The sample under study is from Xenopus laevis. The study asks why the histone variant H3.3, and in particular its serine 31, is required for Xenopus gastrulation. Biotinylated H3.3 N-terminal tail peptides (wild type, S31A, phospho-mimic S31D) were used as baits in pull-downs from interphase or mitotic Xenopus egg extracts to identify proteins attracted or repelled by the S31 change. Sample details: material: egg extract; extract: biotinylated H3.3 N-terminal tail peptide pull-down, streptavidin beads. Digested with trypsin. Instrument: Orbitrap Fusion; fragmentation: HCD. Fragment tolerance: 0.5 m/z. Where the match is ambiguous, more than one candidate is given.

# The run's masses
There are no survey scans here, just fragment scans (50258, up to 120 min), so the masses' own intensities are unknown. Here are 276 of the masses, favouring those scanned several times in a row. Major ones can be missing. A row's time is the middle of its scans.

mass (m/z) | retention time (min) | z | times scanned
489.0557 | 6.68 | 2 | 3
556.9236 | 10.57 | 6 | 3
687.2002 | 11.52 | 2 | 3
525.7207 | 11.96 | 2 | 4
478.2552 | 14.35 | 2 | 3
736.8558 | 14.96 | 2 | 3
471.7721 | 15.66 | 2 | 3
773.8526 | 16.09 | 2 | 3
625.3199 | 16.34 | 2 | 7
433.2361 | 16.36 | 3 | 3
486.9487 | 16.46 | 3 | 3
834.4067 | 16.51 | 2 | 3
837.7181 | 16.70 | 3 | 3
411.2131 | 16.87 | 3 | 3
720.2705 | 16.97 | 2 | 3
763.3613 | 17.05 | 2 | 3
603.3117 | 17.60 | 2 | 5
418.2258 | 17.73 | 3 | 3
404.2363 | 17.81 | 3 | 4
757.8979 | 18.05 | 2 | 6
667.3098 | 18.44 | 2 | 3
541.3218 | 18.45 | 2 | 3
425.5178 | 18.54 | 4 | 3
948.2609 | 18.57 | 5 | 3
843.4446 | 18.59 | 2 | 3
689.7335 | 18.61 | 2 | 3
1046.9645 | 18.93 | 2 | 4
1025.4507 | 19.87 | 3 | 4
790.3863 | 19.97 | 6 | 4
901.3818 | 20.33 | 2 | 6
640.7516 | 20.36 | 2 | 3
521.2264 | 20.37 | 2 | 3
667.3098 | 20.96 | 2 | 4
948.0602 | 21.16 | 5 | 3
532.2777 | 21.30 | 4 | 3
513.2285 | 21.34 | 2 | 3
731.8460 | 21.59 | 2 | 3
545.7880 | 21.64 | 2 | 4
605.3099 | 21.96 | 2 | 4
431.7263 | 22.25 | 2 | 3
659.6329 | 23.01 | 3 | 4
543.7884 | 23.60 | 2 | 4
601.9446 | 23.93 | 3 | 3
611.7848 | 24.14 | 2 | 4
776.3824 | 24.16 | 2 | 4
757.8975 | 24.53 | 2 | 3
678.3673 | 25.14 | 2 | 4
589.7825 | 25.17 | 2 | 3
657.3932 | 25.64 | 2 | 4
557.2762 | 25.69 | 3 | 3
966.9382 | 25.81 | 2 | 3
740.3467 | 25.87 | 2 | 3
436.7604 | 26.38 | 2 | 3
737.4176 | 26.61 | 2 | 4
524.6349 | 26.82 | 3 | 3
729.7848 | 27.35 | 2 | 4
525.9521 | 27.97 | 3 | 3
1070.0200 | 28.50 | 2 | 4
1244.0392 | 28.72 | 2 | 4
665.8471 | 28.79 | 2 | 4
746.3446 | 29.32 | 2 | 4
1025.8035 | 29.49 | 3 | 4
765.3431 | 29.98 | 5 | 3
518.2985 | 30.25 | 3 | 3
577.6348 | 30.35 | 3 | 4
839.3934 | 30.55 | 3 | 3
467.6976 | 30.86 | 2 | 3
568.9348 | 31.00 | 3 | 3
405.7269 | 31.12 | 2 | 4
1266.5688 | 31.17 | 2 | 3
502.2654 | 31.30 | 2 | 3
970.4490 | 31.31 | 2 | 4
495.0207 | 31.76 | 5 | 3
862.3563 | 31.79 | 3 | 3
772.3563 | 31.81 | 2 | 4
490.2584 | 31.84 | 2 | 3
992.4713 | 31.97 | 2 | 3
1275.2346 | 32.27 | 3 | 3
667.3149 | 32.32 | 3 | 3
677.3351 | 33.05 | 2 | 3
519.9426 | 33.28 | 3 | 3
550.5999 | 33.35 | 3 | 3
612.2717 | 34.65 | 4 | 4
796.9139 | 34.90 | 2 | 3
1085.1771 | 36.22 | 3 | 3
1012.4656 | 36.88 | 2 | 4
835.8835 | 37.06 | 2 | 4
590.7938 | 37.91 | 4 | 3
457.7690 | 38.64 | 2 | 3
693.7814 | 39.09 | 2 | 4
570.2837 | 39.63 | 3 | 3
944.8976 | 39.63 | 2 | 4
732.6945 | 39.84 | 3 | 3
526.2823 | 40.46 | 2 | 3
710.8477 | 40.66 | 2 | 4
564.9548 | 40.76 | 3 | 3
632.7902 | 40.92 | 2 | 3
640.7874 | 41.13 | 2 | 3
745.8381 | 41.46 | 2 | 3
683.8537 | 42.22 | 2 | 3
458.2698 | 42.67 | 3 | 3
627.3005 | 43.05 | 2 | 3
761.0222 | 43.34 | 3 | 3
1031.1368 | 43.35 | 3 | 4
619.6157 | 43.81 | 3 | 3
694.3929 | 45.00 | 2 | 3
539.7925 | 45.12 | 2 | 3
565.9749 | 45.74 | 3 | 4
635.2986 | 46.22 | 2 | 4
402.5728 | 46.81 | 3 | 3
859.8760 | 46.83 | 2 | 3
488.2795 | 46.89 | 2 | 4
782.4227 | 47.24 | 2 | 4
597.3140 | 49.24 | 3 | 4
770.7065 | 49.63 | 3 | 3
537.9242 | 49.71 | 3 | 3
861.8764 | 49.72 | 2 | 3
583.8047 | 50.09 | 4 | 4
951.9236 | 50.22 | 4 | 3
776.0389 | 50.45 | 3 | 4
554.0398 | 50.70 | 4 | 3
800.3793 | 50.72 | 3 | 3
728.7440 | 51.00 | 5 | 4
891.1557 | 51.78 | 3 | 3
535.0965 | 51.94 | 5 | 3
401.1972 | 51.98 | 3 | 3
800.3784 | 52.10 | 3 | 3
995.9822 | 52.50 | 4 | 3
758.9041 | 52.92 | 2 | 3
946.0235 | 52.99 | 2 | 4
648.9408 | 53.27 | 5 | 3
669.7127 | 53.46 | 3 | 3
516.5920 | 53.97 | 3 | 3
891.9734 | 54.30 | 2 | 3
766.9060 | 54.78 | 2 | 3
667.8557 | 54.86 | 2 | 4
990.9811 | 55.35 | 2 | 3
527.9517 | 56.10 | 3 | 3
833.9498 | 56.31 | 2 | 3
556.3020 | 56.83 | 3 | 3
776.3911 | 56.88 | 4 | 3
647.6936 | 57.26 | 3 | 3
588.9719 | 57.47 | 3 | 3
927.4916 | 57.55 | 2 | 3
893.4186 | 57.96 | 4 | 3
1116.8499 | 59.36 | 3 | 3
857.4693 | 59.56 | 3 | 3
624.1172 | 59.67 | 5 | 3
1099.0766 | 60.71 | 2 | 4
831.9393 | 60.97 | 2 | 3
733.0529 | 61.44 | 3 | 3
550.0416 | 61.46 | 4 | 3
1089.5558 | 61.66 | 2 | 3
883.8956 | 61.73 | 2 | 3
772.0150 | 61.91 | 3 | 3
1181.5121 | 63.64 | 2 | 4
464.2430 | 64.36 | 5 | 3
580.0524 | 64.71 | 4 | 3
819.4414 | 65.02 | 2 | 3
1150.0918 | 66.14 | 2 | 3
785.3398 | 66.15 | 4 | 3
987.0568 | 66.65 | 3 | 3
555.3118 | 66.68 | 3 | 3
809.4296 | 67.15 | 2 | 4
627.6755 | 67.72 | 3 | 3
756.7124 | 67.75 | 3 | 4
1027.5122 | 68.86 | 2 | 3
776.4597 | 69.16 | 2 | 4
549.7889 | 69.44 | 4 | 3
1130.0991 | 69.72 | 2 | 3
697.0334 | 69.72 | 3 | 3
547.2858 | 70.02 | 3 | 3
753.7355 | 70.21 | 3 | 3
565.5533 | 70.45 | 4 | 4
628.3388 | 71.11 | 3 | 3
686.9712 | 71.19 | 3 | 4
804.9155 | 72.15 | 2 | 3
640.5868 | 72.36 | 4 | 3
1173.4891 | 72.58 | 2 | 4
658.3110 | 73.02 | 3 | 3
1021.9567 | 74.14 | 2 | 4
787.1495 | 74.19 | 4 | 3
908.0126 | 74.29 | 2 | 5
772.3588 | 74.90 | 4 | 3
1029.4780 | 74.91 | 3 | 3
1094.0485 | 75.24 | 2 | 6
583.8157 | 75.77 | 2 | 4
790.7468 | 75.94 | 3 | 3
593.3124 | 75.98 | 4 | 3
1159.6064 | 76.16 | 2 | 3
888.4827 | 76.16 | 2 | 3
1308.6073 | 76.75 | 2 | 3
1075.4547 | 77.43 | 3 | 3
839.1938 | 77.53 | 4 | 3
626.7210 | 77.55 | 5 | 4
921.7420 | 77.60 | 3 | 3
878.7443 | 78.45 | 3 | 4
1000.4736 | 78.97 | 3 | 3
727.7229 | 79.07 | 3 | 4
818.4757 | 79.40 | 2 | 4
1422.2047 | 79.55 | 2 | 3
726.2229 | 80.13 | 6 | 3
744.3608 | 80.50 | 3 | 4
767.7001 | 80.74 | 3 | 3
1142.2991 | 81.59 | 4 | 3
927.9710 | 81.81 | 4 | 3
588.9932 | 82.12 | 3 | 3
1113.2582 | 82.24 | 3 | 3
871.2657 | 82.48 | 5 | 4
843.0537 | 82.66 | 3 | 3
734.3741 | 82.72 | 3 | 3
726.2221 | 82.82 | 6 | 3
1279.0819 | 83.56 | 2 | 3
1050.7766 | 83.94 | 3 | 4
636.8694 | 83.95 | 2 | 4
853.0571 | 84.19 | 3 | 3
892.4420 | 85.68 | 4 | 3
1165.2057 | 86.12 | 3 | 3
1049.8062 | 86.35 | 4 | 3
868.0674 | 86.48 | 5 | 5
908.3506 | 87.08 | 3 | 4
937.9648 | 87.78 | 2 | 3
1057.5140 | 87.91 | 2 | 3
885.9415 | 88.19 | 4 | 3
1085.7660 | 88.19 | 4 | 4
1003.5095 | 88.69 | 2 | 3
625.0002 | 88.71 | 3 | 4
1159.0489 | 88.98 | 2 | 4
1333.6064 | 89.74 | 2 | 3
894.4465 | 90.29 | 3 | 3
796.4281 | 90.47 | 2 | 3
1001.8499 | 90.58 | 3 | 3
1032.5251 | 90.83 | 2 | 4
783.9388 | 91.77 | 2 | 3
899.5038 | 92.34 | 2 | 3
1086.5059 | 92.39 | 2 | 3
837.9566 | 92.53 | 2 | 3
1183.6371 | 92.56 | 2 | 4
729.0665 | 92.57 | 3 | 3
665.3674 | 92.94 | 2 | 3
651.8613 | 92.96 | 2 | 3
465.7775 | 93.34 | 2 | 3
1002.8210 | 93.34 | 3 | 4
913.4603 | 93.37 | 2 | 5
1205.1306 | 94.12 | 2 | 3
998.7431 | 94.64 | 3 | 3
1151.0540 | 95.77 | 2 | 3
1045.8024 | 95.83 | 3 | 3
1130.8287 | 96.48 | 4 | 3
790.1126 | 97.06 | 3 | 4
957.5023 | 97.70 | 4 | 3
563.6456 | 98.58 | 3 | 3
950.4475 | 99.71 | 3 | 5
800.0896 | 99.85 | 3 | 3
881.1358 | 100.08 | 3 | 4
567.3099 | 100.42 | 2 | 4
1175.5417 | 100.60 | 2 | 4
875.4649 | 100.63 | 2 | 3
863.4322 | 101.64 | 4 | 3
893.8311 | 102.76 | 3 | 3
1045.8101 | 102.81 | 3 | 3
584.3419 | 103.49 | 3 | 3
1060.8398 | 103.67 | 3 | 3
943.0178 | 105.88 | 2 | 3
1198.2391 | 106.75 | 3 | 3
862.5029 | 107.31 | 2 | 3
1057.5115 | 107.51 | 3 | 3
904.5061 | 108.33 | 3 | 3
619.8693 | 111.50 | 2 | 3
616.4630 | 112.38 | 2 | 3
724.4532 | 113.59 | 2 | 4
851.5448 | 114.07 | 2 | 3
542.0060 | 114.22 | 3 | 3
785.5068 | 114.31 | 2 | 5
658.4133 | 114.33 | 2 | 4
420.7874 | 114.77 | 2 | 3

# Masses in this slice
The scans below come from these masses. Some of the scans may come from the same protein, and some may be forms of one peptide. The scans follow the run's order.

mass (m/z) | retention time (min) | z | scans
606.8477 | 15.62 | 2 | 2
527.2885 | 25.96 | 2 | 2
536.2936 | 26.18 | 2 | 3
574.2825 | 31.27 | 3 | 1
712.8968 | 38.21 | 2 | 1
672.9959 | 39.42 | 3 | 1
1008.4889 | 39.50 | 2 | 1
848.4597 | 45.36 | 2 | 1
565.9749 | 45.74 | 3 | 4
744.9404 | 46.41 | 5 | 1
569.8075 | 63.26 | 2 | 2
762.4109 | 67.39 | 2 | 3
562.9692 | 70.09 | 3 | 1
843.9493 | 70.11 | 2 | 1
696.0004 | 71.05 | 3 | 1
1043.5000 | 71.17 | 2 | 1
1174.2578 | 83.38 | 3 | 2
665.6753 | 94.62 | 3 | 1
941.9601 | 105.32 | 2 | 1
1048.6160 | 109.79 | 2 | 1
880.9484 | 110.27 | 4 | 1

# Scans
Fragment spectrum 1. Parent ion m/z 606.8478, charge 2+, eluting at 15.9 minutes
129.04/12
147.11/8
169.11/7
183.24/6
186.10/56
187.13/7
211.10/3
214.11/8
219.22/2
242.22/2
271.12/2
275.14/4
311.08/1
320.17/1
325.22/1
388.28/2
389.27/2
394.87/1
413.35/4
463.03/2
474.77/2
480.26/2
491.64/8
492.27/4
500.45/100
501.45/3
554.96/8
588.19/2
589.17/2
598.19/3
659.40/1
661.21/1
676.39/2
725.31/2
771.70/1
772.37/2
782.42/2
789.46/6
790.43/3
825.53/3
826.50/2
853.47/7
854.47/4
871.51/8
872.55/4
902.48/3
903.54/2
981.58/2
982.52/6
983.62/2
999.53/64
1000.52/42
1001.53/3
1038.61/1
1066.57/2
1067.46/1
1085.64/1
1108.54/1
Assignment: NVPIIRMNGAK [near certain]
Ion assignments: y1 (147.11), y3 (275.14), y4 (389.27), y7 (789.46), y8 (902.48), y9 (999.53), y9 2+ (500.45), b2 (214.11), b10 (1066.57), y1-H2O (129.04), y9-NH3 (982.52), a2 (186.10), y7 isotope (790.43), y8 isotope (903.54), y9-NH3 isotope (983.62), y9 isotope (1000.52), b10 isotope (1067.46)

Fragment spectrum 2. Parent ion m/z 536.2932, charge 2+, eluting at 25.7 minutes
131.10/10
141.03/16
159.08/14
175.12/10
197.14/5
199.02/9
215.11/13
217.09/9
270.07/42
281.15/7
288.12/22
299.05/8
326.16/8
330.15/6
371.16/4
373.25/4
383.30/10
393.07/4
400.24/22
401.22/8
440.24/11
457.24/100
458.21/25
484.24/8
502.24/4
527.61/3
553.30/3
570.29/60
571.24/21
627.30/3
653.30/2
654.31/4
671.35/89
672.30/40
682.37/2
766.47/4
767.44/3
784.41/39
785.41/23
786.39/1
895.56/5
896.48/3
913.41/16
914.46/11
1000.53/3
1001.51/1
Assignment: ASELTLGPQR [near certain]
Ion assignments: y1 (175.12), y3 (400.24), y4 (457.24), y5 (570.29), y6 (671.35), y7 (784.41), y8 (913.41), y9 (1000.53), b2 (159.08), b3 (288.12), b4 (401.22), b5 (502.24), y4-NH3 (440.24), y5-NH3 (553.30), y6-H2O (653.30), y7-H2O (766.47), y8-H2O (895.56), b2-H2O (141.03), b3-H2O (270.07), b5-H2O (484.24), a2 (131.10), a4 (373.25), b4-H2O or y3-NH3 (383.30), y4 isotope (458.21), y5 isotope (571.24), y7 isotope (785.41), y8 isotope (914.46), y9 isotope (1001.51)

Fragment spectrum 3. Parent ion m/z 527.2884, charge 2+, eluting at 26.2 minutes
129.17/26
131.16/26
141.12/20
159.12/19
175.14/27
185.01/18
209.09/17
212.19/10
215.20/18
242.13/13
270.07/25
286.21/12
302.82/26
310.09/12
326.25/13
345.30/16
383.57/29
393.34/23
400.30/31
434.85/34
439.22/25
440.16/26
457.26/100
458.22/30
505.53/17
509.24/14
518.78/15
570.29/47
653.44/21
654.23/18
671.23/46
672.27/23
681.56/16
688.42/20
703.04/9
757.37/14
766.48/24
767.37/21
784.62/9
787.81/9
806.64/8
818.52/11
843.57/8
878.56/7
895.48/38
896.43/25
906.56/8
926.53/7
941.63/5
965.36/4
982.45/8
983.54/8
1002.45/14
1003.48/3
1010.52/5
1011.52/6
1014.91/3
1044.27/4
Against scan 2, this peptide measures about 18.01 Da lighter. Shared peaks include that scan's b2, y1, y3, y4, y5 and y6. Shifted by that mass: scan 2's b3 to 270.07, y8 to 895.48, y9 to 982.45.
Assignment: ASE(-18.01)LTLGPQR [likely]; ASELT(-18.01)LGPQR [long shot]
The doubt is over which residue is modified.
Ion assignments (top candidate): y1 (175.14), y3 (400.30), y4 (457.26), y5 (570.29), y6 (671.23), y8 (895.48), y9 (982.45), b2 (159.12), b3 (270.07), y4-H2O (439.22), y7-H2O (766.48), y8-NH3 (878.56), y9-NH3 (965.36), b2-H2O (141.12), a2 (131.16), a3 (242.13), y4 isotope (458.22), y6 isotope (672.27), y8 isotope (896.43)

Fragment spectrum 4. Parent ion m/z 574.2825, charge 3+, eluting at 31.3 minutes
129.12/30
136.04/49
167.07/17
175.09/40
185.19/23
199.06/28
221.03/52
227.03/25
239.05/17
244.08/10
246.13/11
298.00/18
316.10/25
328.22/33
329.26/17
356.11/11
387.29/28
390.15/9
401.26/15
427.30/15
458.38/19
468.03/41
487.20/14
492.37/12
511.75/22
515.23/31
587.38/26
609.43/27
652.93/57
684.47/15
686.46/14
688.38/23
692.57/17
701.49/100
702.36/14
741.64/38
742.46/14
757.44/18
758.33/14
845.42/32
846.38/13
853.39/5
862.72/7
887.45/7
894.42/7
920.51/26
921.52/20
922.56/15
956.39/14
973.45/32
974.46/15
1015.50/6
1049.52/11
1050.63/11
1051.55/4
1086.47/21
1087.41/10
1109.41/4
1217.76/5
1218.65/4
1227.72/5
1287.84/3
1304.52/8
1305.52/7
Assignment: YGVPSMIQSQDKPDR [near certain]
Ion assignments: y1 (175.09), y3 (387.29), y4 (515.23), y6 (758.33), y7 (845.42), y8 (973.45), y8 2+ (487.20), y9 (1086.47), y10 (1217.76), y10 2+ (609.43), y11 (1304.52), y11 2+ (652.93), y12 2+ (701.49), y12 3+ (468.03), b2 (221.03), y8-NH3 (956.39), immonium Y (136.04), y7 isotope (846.38), y8 isotope (974.46), y9 isotope (1087.41), y10 isotope (1218.65), y11 isotope (1305.52)

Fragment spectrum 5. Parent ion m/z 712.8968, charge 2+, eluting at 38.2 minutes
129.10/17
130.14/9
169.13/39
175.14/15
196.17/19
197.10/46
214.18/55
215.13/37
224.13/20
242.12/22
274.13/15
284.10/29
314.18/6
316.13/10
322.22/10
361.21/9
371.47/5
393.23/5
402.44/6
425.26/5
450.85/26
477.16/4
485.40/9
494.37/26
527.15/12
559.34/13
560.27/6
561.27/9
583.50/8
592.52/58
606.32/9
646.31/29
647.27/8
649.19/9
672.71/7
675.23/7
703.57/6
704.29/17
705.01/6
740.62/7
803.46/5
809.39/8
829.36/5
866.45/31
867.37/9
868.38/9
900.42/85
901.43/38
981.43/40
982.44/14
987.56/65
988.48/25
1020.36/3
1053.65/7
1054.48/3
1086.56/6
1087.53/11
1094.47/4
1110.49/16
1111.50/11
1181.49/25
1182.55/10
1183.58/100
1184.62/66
Assignment: QLPVSPQNTVSVR [near certain]
Ion assignments: y1 (175.14), y2 (274.13), y3 (361.21), y5 (561.27), y6 (675.23), y7 (803.46), y7 2+ (402.44), y8 (900.42), y8 2+ (450.85), y9 (987.56), y9 2+ (494.37), y10 (1086.56), y11 (1183.58), y11 2+ (592.52), b2 (242.12), y7-H2O 2+ (393.23), y9-H2O 2+ (485.40), b2-H2O (224.13), b3-NH3 (322.22), a2 (214.18), y8 isotope (901.43), y9 isotope (988.48), y11 isotope (1184.62)

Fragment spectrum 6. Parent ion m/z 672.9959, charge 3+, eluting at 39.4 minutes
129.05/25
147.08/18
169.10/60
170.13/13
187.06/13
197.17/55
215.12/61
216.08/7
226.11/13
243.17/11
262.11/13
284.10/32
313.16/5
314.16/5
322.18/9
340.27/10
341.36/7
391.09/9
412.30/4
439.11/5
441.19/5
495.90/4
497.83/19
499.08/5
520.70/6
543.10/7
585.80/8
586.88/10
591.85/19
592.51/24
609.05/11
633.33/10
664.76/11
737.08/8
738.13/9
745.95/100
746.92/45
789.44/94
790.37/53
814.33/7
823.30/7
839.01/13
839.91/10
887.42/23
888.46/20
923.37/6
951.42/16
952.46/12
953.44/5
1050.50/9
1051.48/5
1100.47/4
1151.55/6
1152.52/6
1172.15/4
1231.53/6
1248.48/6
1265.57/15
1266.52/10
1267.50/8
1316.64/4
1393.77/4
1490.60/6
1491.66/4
Assignment: Q(+0.98)LPVSPQNTVSVRCDEDK isolated at M+1 [very likely]
Ion assignments: y1 (147.08), y2 (262.11), y3 (391.09), y8 (951.42), y9 (1050.50), y10 (1151.55), y11 (1265.57), y11 2+ (633.33), y12 (1393.77), y13 (1490.60), y13 2+ (745.95), y13 3+ (497.83), y14 2+ (789.44), y15 2+ (839.01), y16 2+ (887.42), b2 (243.17), b3 (340.27), b4 (439.11), y1-H2O (129.05), y11-NH3 (1248.48), b2-NH3 (226.11), b3-H2O (322.18), a2 (215.12), y8 isotope (952.46), y9 isotope (1051.48), y11 isotope (1266.52), y13 isotope (1491.66)

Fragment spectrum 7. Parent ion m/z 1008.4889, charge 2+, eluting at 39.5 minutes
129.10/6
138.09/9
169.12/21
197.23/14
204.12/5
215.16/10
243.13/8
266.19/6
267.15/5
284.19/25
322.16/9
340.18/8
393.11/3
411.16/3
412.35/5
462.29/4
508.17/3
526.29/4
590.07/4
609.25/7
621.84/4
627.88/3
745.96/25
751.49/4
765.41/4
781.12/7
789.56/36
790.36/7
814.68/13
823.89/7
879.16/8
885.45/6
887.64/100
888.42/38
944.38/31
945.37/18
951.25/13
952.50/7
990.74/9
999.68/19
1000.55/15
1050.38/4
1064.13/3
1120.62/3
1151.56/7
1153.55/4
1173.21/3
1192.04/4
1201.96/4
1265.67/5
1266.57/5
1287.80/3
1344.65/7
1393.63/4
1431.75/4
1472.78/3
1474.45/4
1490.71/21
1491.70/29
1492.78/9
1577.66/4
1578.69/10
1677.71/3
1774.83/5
Compared with scan 5, this peptide measures about 591.18 Da heavier. Shifted by that mass, divided by the ion's charge: scan 5's y8 2+ to 745.96 (y13 2+ here), y9 2+ to 789.56 (y14 2+ here), y11 2+ to 887.64 (y16 2+ here).
Assignment: Q(+0.98)LPVSPQNTVSVRCDEDK [near certain]
Ion assignments: y5 (609.25), y6 (765.41), y8 (951.25), y9 (1050.38), y10 (1151.56), y11 (1265.67), y12 (1393.63), y13 (1490.71), y13 2+ (745.96), y14 (1577.66), y14 2+ (789.56), y16 2+ (887.64), y17 2+ (944.38), b2 (243.13), b3 (340.18), b5 (526.29), b7 (751.49), y1-H2O (129.10), y13-H2O (1472.78), b3-H2O (322.16), b5-H2O (508.17), a2 (215.16), a4 (411.16), precursor-H2O 2+ (999.68), y11 isotope (1266.57)

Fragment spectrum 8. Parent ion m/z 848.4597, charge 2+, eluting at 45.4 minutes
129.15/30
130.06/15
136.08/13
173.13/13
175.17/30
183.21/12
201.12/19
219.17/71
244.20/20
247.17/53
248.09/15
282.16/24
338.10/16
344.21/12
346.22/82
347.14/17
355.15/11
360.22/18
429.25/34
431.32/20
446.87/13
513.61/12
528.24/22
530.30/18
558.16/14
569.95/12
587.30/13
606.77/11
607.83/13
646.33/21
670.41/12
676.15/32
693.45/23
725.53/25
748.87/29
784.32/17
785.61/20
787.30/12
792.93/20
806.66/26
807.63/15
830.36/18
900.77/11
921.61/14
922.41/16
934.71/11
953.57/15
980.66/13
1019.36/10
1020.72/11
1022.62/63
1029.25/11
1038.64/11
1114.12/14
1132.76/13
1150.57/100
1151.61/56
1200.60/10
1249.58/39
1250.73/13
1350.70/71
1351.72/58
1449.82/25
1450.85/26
Assignment: M(+15.99)VVTVQTDLYGIGKR [near certain]
Ion assignments: y1 (175.17), y3 (360.22), y5 (530.30), y6 (693.45), y7 (806.66), y8 (921.61), y9 (1022.62), y10 (1150.57), y11 (1249.58), y12 (1350.70), y12 2+ (676.15), y13 (1449.82), y13 2+ (725.53), b2 (247.17), b3 (346.22), b4-H2O (429.25), b5-H2O (528.24), a2 (219.17), a6 (646.33), immonium Y (136.08), y7 isotope (807.63), y10 isotope (1151.61), y11 isotope (1250.73), y12 isotope (1351.72), y13 isotope (1450.85)

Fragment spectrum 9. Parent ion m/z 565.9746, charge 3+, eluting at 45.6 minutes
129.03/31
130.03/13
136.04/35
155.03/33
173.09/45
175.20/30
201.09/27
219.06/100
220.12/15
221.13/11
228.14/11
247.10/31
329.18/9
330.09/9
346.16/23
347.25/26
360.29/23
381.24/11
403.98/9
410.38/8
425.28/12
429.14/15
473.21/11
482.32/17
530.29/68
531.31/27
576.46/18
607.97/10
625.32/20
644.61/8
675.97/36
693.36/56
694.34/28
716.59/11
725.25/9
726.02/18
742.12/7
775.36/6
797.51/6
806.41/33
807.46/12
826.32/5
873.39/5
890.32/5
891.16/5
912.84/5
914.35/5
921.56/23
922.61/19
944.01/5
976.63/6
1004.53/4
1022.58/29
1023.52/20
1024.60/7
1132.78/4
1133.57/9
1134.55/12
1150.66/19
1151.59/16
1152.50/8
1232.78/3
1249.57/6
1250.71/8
Same neutral mass as scan 8, in a different charge state and at about the same time. Shared peaks include scan 8's y6, y7, y8, y9, y10, y11, y12 2+ and y13 2+.
Assignment: M(+15.99)VVTVQTDLYGIGKR [near certain]
Ion assignments: y1 (175.20), y3 (360.29), y4 (473.21), y5 (530.29), y6 (693.36), y6 2+ (347.25), y7 (806.41), y7 2+ (403.98), y8 (921.56), y9 (1022.58), y10 (1150.66), y11 (1249.57), y11 2+ (625.32), y12 2+ (675.97), y13 2+ (725.25), b2 (247.10), b3 (346.16), b7 (775.36), b8 (890.32), y9-H2O (1004.53), y10-NH3 (1133.57), y13-H2O 2+ (716.59), b4-H2O (429.14), b8-NH3 (873.39), a2 (219.06), immonium Y (136.04), y5 isotope (531.31), y6 isotope (694.34), y7 isotope (807.46), y9 isotope (1023.52), y10 isotope (1151.59)

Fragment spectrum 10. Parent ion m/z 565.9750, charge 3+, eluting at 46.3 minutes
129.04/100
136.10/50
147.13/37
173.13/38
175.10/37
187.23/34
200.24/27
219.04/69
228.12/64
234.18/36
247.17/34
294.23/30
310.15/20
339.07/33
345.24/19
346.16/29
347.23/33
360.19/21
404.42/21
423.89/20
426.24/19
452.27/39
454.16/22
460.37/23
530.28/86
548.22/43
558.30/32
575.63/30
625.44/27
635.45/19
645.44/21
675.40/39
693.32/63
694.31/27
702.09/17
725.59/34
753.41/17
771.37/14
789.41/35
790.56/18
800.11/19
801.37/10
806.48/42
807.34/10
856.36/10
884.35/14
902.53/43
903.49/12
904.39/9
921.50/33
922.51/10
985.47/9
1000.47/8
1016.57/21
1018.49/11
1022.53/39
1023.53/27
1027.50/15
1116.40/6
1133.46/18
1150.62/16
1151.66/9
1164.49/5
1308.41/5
Same precursor as scan 9. Recurring here: scan 9's y6, y6 2+, y7, y8, y9, y10, y11 2+ and y13 2+.
Assignment: M(+15.99)VVTVQTDLYGIGKR [near certain]
Ion assignments: y1 (175.10), y3 (360.19), y5 (530.28), y6 (693.32), y6 2+ (347.23), y7 (806.48), y8 (921.50), y9 (1022.53), y10 (1150.62), y11 2+ (625.44), y13 2+ (725.59), b2 (247.17), b3 (346.16), y6-H2O (675.40), b9-H2O (985.47), a2 (219.04), immonium Y (136.10), y6 isotope (694.31), y7 isotope (807.34), y8 isotope (922.51), y9 isotope (1023.53), y10 isotope (1151.66)

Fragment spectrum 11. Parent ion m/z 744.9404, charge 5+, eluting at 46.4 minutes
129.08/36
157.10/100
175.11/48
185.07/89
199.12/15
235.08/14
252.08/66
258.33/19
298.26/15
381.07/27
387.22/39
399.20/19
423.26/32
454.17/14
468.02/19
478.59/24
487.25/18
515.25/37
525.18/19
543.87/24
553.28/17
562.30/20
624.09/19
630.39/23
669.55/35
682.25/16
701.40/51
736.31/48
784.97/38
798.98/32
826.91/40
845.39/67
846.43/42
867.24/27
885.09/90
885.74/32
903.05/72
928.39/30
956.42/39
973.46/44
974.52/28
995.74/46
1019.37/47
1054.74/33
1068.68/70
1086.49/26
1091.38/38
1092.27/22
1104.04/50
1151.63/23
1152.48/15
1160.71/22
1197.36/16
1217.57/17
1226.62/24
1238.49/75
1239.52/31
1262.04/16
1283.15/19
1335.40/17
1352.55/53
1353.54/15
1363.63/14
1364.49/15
Compared with scan 4, the neutral mass is about 1999.84 Da heavier. The peaks in common include that scan's y3, y4, y7, y8, y8 2+, y9, y10 and y12 2+.
Assignment: LASEQHAEEEEDFAEERYGVPSMIQSQDKPDR [near certain]
Ion assignments: y1 (175.11), y3 (387.22), y4 (515.25), y4 2+ (258.33), y5 (630.39), y7 (845.39), y7 2+ (423.26), y8 (973.46), y8 2+ (487.25), y9 (1086.49), y9 2+ (543.87), y10 (1217.57), y12 2+ (701.40), y17 3+ (669.55), y19 3+ (736.31), y23 2+ (1363.63), y25 3+ (995.74), y26 3+ (1019.37), b2 (185.07), b20 2+ (1160.71), b20-H2O 2+ (1151.63), a2 or y1-H2O (157.10), y7 isotope (846.43), y8 isotope (974.52)

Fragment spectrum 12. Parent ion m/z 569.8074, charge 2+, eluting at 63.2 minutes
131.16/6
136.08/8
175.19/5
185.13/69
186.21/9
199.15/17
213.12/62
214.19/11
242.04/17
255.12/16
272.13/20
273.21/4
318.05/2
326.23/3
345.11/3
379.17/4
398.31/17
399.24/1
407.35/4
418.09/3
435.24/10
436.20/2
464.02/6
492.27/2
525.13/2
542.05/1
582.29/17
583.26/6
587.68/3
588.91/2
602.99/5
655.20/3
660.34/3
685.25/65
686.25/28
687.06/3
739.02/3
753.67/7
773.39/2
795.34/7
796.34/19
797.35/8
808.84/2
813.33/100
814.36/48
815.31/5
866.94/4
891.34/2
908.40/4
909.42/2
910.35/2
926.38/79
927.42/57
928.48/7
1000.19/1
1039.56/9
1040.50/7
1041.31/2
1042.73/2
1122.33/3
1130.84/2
Assignment: VLIQCFYPR [near certain]
Ion assignments: y1 (175.19), y2 (272.13), y3 (435.24), y4 (582.29), y5 (685.25), y6 (813.33), y6 2+ (407.35), y7 (926.38), y8 (1039.56), b2 (213.12), b3 (326.23), y2-NH3 (255.12), y3-NH3 (418.09), y6-H2O (795.34), y6-NH3 (796.34), y7-H2O (908.40), a2 (185.13), immonium Y (136.08), y4 isotope (583.26), y5 isotope (686.25), y6-NH3 isotope (797.35), y6 isotope (814.36), y7 isotope (927.42), y8 isotope (1040.50)

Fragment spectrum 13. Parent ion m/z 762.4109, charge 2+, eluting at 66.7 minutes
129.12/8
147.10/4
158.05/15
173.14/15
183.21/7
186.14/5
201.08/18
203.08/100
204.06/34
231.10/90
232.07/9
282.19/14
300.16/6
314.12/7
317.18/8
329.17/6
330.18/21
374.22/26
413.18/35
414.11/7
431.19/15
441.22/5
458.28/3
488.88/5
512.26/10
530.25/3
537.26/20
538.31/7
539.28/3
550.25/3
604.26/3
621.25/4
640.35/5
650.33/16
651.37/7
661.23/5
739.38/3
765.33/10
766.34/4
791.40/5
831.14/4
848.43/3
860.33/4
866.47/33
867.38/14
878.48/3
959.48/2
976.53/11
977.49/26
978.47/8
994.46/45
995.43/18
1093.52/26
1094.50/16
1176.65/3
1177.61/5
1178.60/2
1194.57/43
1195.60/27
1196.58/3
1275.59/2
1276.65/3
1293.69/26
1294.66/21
Assignment: MVVTVQTDLYGIGK [near certain]
Ion assignments: y1 (147.10), y3 (317.18), y4 (374.22), y5 (537.26), y6 (650.33), y7 (765.33), y8 (866.47), y9 (994.46), y10 (1093.52), y11 (1194.57), y12 (1293.69), b2 (231.10), b3 (330.18), b4 (431.19), b5 (530.25), y1-H2O (129.12), y2-H2O (186.14), y3-NH3 (300.16), y8-H2O (848.43), y9-H2O (976.53), y9-NH3 (977.49), y11-H2O (1176.65), y11-NH3 (1177.61), y12-H2O (1275.59), y12-NH3 (1276.65), b4-H2O (413.18), b5-H2O (512.26), b6-H2O (640.35), a2 (203.08), a9 (959.48), y5 isotope (538.31), y6 isotope (651.37), y7 isotope (766.34), y8 isotope (867.38), y9-NH3 isotope (978.47), y9 isotope (995.43), y10 isotope (1094.50), y11-NH3 isotope (1178.60), y11 isotope (1195.60), y12 isotope (1294.66)

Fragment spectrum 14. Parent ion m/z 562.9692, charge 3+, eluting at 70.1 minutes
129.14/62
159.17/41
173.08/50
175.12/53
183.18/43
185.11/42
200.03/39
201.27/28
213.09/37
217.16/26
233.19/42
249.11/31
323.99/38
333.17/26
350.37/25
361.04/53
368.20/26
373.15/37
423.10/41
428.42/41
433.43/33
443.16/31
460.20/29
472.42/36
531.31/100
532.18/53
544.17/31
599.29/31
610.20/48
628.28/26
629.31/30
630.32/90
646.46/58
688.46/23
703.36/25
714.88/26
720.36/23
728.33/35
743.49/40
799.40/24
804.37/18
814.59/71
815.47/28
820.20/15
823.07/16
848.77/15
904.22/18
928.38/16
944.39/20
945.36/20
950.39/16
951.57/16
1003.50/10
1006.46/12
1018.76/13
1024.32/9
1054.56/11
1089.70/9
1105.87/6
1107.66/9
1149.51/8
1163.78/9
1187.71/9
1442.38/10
Assignment: QQQFNVQALVAVGER [near certain]
Ion assignments: y1 (175.12), y3 (361.04), y4 (460.20), y5 (531.31), y6 (630.32), y7 (743.49), y8 (814.59), b5 (646.46), b8 (944.39), b3-NH3 (368.20), b5-H2O (628.28), b5-NH3 (629.31), b7-H2O 2+ (428.42), y8 isotope (815.47)

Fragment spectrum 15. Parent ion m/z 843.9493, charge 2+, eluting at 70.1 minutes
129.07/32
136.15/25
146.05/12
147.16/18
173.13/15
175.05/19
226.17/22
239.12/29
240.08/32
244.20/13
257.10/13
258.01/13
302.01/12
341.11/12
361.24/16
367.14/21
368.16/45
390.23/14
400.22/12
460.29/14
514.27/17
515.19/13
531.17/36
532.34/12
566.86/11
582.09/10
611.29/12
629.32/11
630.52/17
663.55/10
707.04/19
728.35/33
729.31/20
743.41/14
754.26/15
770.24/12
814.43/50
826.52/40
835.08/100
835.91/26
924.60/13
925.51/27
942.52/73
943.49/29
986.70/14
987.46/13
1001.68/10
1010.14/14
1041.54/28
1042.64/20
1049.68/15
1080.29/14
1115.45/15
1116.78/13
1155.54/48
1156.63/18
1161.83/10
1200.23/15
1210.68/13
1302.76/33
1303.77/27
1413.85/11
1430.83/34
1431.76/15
The same neutral mass as scan 14, in a different charge state and at about the same time. The peaks in common include that scan's y1, y3, y4, y5, y7 and y8.
Assignment: QQQFNVQALVAVGER [near certain]
Ion assignments: y1 (175.05), y3 (361.24), y4 (460.29), y5 (531.17), y7 (743.41), y8 (814.43), y9 (942.52), y10 (1041.54), y11 (1155.54), y12 (1302.76), y13 (1430.83), b2 (257.10), b2-H2O (239.12), b2-NH3 (240.08), b3-H2O (367.14), b3-NH3 (368.16), b5-NH3 (629.32), b6-NH3 (728.35), b4-H2O or y5-NH3 (514.27), precursor-H2O 2+ (835.08), b6-NH3 isotope (729.31), y9 isotope (943.49), y10 isotope (1042.64), y12 isotope (1303.77), y13 isotope (1431.76)

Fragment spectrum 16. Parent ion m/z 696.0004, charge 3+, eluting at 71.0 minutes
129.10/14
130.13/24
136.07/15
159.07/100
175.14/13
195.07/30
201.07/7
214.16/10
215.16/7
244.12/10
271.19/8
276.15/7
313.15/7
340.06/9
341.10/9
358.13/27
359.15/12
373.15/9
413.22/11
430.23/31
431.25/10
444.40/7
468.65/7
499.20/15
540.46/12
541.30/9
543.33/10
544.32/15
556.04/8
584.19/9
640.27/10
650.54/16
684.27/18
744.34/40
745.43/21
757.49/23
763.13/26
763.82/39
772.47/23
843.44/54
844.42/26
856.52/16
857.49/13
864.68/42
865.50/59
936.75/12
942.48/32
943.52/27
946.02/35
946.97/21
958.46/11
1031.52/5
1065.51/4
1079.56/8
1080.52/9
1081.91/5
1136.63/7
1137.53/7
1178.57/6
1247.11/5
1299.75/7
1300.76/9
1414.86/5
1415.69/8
Assignment: GNWWQDYGHVVSNLGPTR [near certain]
Ion assignments: y1 (175.14), y2 (276.15), y3 (373.15), y4 (430.23), y5 (543.33), y7 (744.34), y8 (843.44), y9 (942.48), y10 (1079.56), y10 2+ (540.46), y11 (1136.63), y12 (1299.75), y12 2+ (650.54), y13 (1414.86), y15 2+ (864.68), y16 2+ (958.46), b3 (358.13), b4 (544.32), b13 2+ (772.47), y4-NH3 (413.22), y6-NH3 (640.27), b3-H2O (340.06), b3-NH3 (341.10), immonium Y (136.07), immonium W (159.07), y4 isotope (431.25), y7 isotope (745.43), y8 isotope (844.42)

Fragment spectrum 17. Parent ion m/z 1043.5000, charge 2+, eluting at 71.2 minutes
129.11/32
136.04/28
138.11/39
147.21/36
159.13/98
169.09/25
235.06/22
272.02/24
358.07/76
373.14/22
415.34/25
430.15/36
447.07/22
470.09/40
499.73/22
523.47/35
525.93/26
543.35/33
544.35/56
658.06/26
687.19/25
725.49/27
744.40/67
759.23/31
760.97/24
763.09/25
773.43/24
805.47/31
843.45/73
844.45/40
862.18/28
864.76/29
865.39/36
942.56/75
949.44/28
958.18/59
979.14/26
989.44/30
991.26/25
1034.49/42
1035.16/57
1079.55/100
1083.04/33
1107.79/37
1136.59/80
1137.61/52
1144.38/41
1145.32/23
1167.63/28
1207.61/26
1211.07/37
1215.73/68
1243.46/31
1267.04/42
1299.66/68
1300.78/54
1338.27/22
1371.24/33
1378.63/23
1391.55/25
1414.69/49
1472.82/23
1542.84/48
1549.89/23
Same neutral mass as scan 16, in a different charge state and at about the same time. The peaks in common include scan 16's y7, y8, y9, y10, y11, y12, y13 and y16 2+.
Assignment: GNWWQDYGHVVSNLGPTR [near certain]
Ion assignments: y3 (373.14), y4 (430.15), y5 (543.35), y7 (744.40), y8 (843.45), y9 (942.56), y10 (1079.55), y11 (1136.59), y12 (1299.66), y13 (1414.69), y14 (1542.84), y15 2+ (865.39), y16 2+ (958.18), b3 (358.07), b4 (544.35), b9 (1144.38), b10 (1243.46), y14-H2O 2+ (763.09), b8-H2O (989.44), precursor-H2O 2+ (1034.49), immonium Y (136.04), immonium W (159.13), y8 isotope (844.45), y11 isotope (1137.61), b9 isotope (1145.32), y12 isotope (1300.78)

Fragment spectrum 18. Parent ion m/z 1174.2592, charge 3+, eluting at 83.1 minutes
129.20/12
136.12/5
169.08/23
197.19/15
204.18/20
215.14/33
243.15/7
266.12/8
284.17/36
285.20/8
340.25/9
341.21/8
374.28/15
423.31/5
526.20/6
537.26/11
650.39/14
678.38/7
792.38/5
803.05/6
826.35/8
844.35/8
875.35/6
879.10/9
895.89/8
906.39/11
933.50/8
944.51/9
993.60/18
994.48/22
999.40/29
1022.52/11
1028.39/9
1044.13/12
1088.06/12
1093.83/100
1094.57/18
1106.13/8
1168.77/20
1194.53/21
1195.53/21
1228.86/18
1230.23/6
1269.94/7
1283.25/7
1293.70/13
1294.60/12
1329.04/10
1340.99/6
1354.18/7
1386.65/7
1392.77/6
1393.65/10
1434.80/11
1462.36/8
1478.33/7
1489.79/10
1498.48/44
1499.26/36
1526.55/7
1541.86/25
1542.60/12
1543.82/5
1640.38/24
Compared with scan 7, this peptide measures about 1504.79 Da heavier. Shared peaks include that scan's b2, b3 and b5. Shifted by that mass, divided by the ion's charge: scan 7's y13 2+ to 1498.48 (y27 2+ here), y14 2+ to 1541.86 (y28 2+ here).
Assignment: Q(+0.98)LPVSPQNTVSVRCDEDKMVVTVQTDLYGIGK [very likely]
Ion assignments: y2 (204.18), y4 (374.28), y5 (537.26), y6 (650.39), y9 (994.48), y11 (1194.53), y12 (1293.70), y13 (1392.77), y22 2+ (1228.86), y24 2+ (1329.04), y27 2+ (1498.48), y28 2+ (1541.86), y28 3+ (1028.39), y30 3+ (1093.83), b2 (243.15), b3 (340.25), b5 (526.20), y1-H2O (129.20), a2 (215.14), b18 2+ or y27 3+ (999.40), immonium Y (136.12), y12 isotope (1294.60)

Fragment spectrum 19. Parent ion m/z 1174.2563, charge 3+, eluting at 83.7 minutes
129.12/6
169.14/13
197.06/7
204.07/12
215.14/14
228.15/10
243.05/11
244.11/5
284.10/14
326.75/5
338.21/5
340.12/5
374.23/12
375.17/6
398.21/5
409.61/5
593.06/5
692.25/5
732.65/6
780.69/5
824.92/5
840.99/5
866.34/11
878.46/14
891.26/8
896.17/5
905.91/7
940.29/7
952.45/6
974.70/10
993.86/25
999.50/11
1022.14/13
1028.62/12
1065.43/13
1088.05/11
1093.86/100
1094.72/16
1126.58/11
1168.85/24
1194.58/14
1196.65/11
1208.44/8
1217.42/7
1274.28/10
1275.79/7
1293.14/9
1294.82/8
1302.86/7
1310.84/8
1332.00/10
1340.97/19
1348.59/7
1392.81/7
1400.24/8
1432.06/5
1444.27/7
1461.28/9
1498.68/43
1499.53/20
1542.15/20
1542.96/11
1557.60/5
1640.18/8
The same precursor as scan 18. Recurring here: scan 18's b3, y2, y4, y11, y13, y27 2+, y28 2+ and y30 3+.
Assignment: Q(+0.98)LPVSPQNTVSVRCDEDKMVVTVQTDLYGIGK [likely]; QLPVSPQN(+0.98)TVSVRCDEDKMVVTVQTDLYGIGK [long shot]; QLPVSPQ(+0.98)NTVSVRCDEDKMVVTVQTDLYGIGK [long shot]
The doubt is over which residue is modified.
Ion assignments (top candidate): y2 (204.07), y4 (374.23), y8 (866.34), y11 (1194.58), y13 (1392.81), y27 2+ (1498.68), y28 2+ (1542.15), y30 2+ (1640.18), y30 3+ (1093.86), b2 (243.05), b3 (340.12), b18 2+ (999.50), y1-H2O (129.12), y20-H2O 2+ (1126.58), a2 (215.14), b10 or b19 2+ (1065.43)

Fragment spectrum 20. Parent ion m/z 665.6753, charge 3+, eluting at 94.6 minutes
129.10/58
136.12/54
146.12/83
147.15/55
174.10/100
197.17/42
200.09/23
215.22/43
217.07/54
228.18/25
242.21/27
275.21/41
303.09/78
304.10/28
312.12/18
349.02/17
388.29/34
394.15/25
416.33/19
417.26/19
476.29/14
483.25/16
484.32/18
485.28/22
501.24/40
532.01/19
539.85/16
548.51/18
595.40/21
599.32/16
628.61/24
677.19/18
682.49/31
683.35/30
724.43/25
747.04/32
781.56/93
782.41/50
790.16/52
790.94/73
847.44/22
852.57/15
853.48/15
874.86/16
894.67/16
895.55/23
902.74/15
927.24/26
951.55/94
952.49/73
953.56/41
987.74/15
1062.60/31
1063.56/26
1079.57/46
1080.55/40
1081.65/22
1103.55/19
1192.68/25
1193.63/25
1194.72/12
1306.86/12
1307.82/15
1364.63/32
Assignment: (+42.01)-MELSEGNLQGLTEYLKK [near certain]
Ion assignments: y1 (147.15), y2 (275.21), y3 (388.29), y6 (781.56), y7 (894.67), y8 (951.55), y8 2+ (476.29), y9 (1079.57), y10 (1192.68), y11 (1306.86), y12 2+ (682.49), y13 2+ (747.04), y15 2+ (847.44), b1 (174.10), b2 (303.09), b3 (416.33), y1-H2O (129.10), b4-H2O (485.28), a1 (146.12), immonium Y (136.12), y6 isotope (782.41), y8 isotope (952.49), y9 isotope (1080.55)

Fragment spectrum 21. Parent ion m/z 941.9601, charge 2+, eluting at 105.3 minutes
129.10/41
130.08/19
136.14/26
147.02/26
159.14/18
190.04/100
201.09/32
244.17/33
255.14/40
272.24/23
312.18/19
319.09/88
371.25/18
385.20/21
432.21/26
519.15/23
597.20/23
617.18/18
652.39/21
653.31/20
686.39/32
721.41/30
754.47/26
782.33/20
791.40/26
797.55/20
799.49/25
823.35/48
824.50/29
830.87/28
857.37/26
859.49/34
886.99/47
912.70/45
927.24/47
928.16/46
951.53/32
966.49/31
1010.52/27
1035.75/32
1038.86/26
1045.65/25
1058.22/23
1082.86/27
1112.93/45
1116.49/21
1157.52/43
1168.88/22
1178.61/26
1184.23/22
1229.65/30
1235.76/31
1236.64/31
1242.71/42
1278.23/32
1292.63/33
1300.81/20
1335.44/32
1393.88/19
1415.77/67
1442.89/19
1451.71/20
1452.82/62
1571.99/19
Assignment: (+42.01)-M(+15.99)ELSEGNLQGLTEYLK [near certain]
Ion assignments: y1 (147.02), y5 (653.31), y7 (823.35), y8 (951.53), y10 (1178.61), y11 (1235.76), y13 (1451.71), b1 (190.04), b2 (319.09), b3 (432.21), b4 (519.15), y1-H2O (129.10), a7 (791.40), immonium Y (136.14), y7 isotope (824.50)

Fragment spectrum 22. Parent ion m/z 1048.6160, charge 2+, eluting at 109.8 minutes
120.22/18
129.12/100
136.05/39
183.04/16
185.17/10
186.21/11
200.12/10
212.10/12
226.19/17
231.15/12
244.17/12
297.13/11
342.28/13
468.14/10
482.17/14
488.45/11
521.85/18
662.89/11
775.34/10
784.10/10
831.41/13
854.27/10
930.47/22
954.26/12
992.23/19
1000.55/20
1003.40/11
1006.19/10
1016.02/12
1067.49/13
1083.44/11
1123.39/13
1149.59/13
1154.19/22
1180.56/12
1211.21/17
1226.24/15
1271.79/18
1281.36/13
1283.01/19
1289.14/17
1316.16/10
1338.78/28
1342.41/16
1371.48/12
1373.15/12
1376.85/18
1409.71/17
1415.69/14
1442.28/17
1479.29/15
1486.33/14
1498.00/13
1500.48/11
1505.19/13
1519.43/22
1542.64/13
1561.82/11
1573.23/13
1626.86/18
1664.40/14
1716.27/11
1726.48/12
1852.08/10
Assignment: no confident match

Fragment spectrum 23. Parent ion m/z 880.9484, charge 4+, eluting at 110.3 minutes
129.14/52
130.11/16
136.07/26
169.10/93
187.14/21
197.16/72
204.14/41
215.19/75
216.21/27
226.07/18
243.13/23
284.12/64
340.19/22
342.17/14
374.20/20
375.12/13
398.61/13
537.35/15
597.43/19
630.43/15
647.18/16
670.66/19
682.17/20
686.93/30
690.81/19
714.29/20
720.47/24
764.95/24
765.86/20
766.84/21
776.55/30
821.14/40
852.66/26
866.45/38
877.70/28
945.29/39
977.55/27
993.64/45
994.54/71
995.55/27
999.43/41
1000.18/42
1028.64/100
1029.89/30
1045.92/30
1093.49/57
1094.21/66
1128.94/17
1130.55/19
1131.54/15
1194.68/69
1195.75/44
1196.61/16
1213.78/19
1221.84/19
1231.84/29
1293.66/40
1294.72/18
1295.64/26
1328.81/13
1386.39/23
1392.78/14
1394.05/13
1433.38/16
Same neutral mass as scan 18, at another charge, but 27 min later. Recurring here: scan 18's y2, y4, y5, y9, y11, y12, y13 and y24 2+.
Assignment: Q(+0.98)LPVSPQNTVSVRCDEDKMVVTVQTDLYGIGK [near certain]
Ion assignments: y2 (204.14), y4 (374.20), y5 (537.35), y8 (866.45), y9 (994.54), y10 (1093.49), y11 (1194.68), y12 (1293.66), y13 (1392.78), y23 3+ (852.66), y24 2+ (1328.81), b2 (243.13), b3 (340.19), b21 3+ (776.55), y1-H2O (129.14), y2-NH3 (187.14), y9-NH3 (977.55), b2-NH3 (226.07), a2 (215.19), b18 2+ or y27 3+ (999.43), immonium Y (136.07), y9 isotope (995.55), y11 isotope (1195.75), y12 isotope (1294.72)

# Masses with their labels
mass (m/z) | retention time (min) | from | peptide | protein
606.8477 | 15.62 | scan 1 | NVPIIRMNGAK | zp3.S
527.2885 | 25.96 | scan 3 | ASE(-18.01)LTLGPQR (site uncertain) | zp3.S
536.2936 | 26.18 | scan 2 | ASELTLGPQR | zp3.S
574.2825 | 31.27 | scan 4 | YGVPSMIQSQDKPDR | dars1.L
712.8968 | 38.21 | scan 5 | QLPVSPQNTVSVR | zp3.S
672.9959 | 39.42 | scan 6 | Q(+0.98)LPVSPQNTVSVRCDEDK isolated at M+1 | zp3.S
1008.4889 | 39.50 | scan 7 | Q(+0.98)LPVSPQNTVSVRCDEDK | zp3.S
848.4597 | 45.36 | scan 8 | M(+15.99)VVTVQTDLYGIGKR | a variant or close relative of zp3.S
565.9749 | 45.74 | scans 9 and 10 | M(+15.99)VVTVQTDLYGIGKR | a variant or close relative of zp3.S
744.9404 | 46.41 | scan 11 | LASEQHAEEEEDFAEERYGVPSMIQSQDKPDR | dars1.L
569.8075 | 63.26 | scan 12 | VLIQCFYPR | zp3.S
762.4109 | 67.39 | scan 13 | MVVTVQTDLYGIGK | zp3.S
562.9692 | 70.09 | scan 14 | QQQFNVQALVAVGER | dars1.L
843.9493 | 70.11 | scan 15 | QQQFNVQALVAVGER | dars1.L
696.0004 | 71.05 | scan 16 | GNWWQDYGHVVSNLGPTR | zp3.S
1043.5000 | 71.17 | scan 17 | GNWWQDYGHVVSNLGPTR | zp3.S
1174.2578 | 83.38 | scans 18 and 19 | Q(+0.98)LPVSPQNTVSVRCDEDKMVVTVQTDLYGIGK | zp3.S
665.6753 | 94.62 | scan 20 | (+42.01)-MELSEGNLQGLTEYLKK | cse1l
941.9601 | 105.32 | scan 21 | (+42.01)-M(+15.99)ELSEGNLQGLTEYLK | cse1l
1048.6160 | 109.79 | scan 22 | unlabelled | -
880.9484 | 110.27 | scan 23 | Q(+0.98)LPVSPQNTVSVRCDEDKMVVTVQTDLYGIGK | zp3.S

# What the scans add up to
- Scans 1, 2, 3, 5, 6, 7, 8, 9, 10, 12, 13, 16, 17, 18, 19 and 23: 9 peptides of Zona pellucida sperm-binding protein 3 (zp3.S, Q91728) or of its close relatives.
- Scans 4, 11, 14 and 15: 3 peptides of Aspartate--tRNA ligase, cytoplasmic (dars1.L, A0A8J0TR49). These scans cover residues 44-75 and 114-128 of its 533 residues.
- Scans 20 and 21: 2 peptides of Exportin-2 (cse1l, Q6GMY9). These scans cover residues 1-17 of its 971 residues.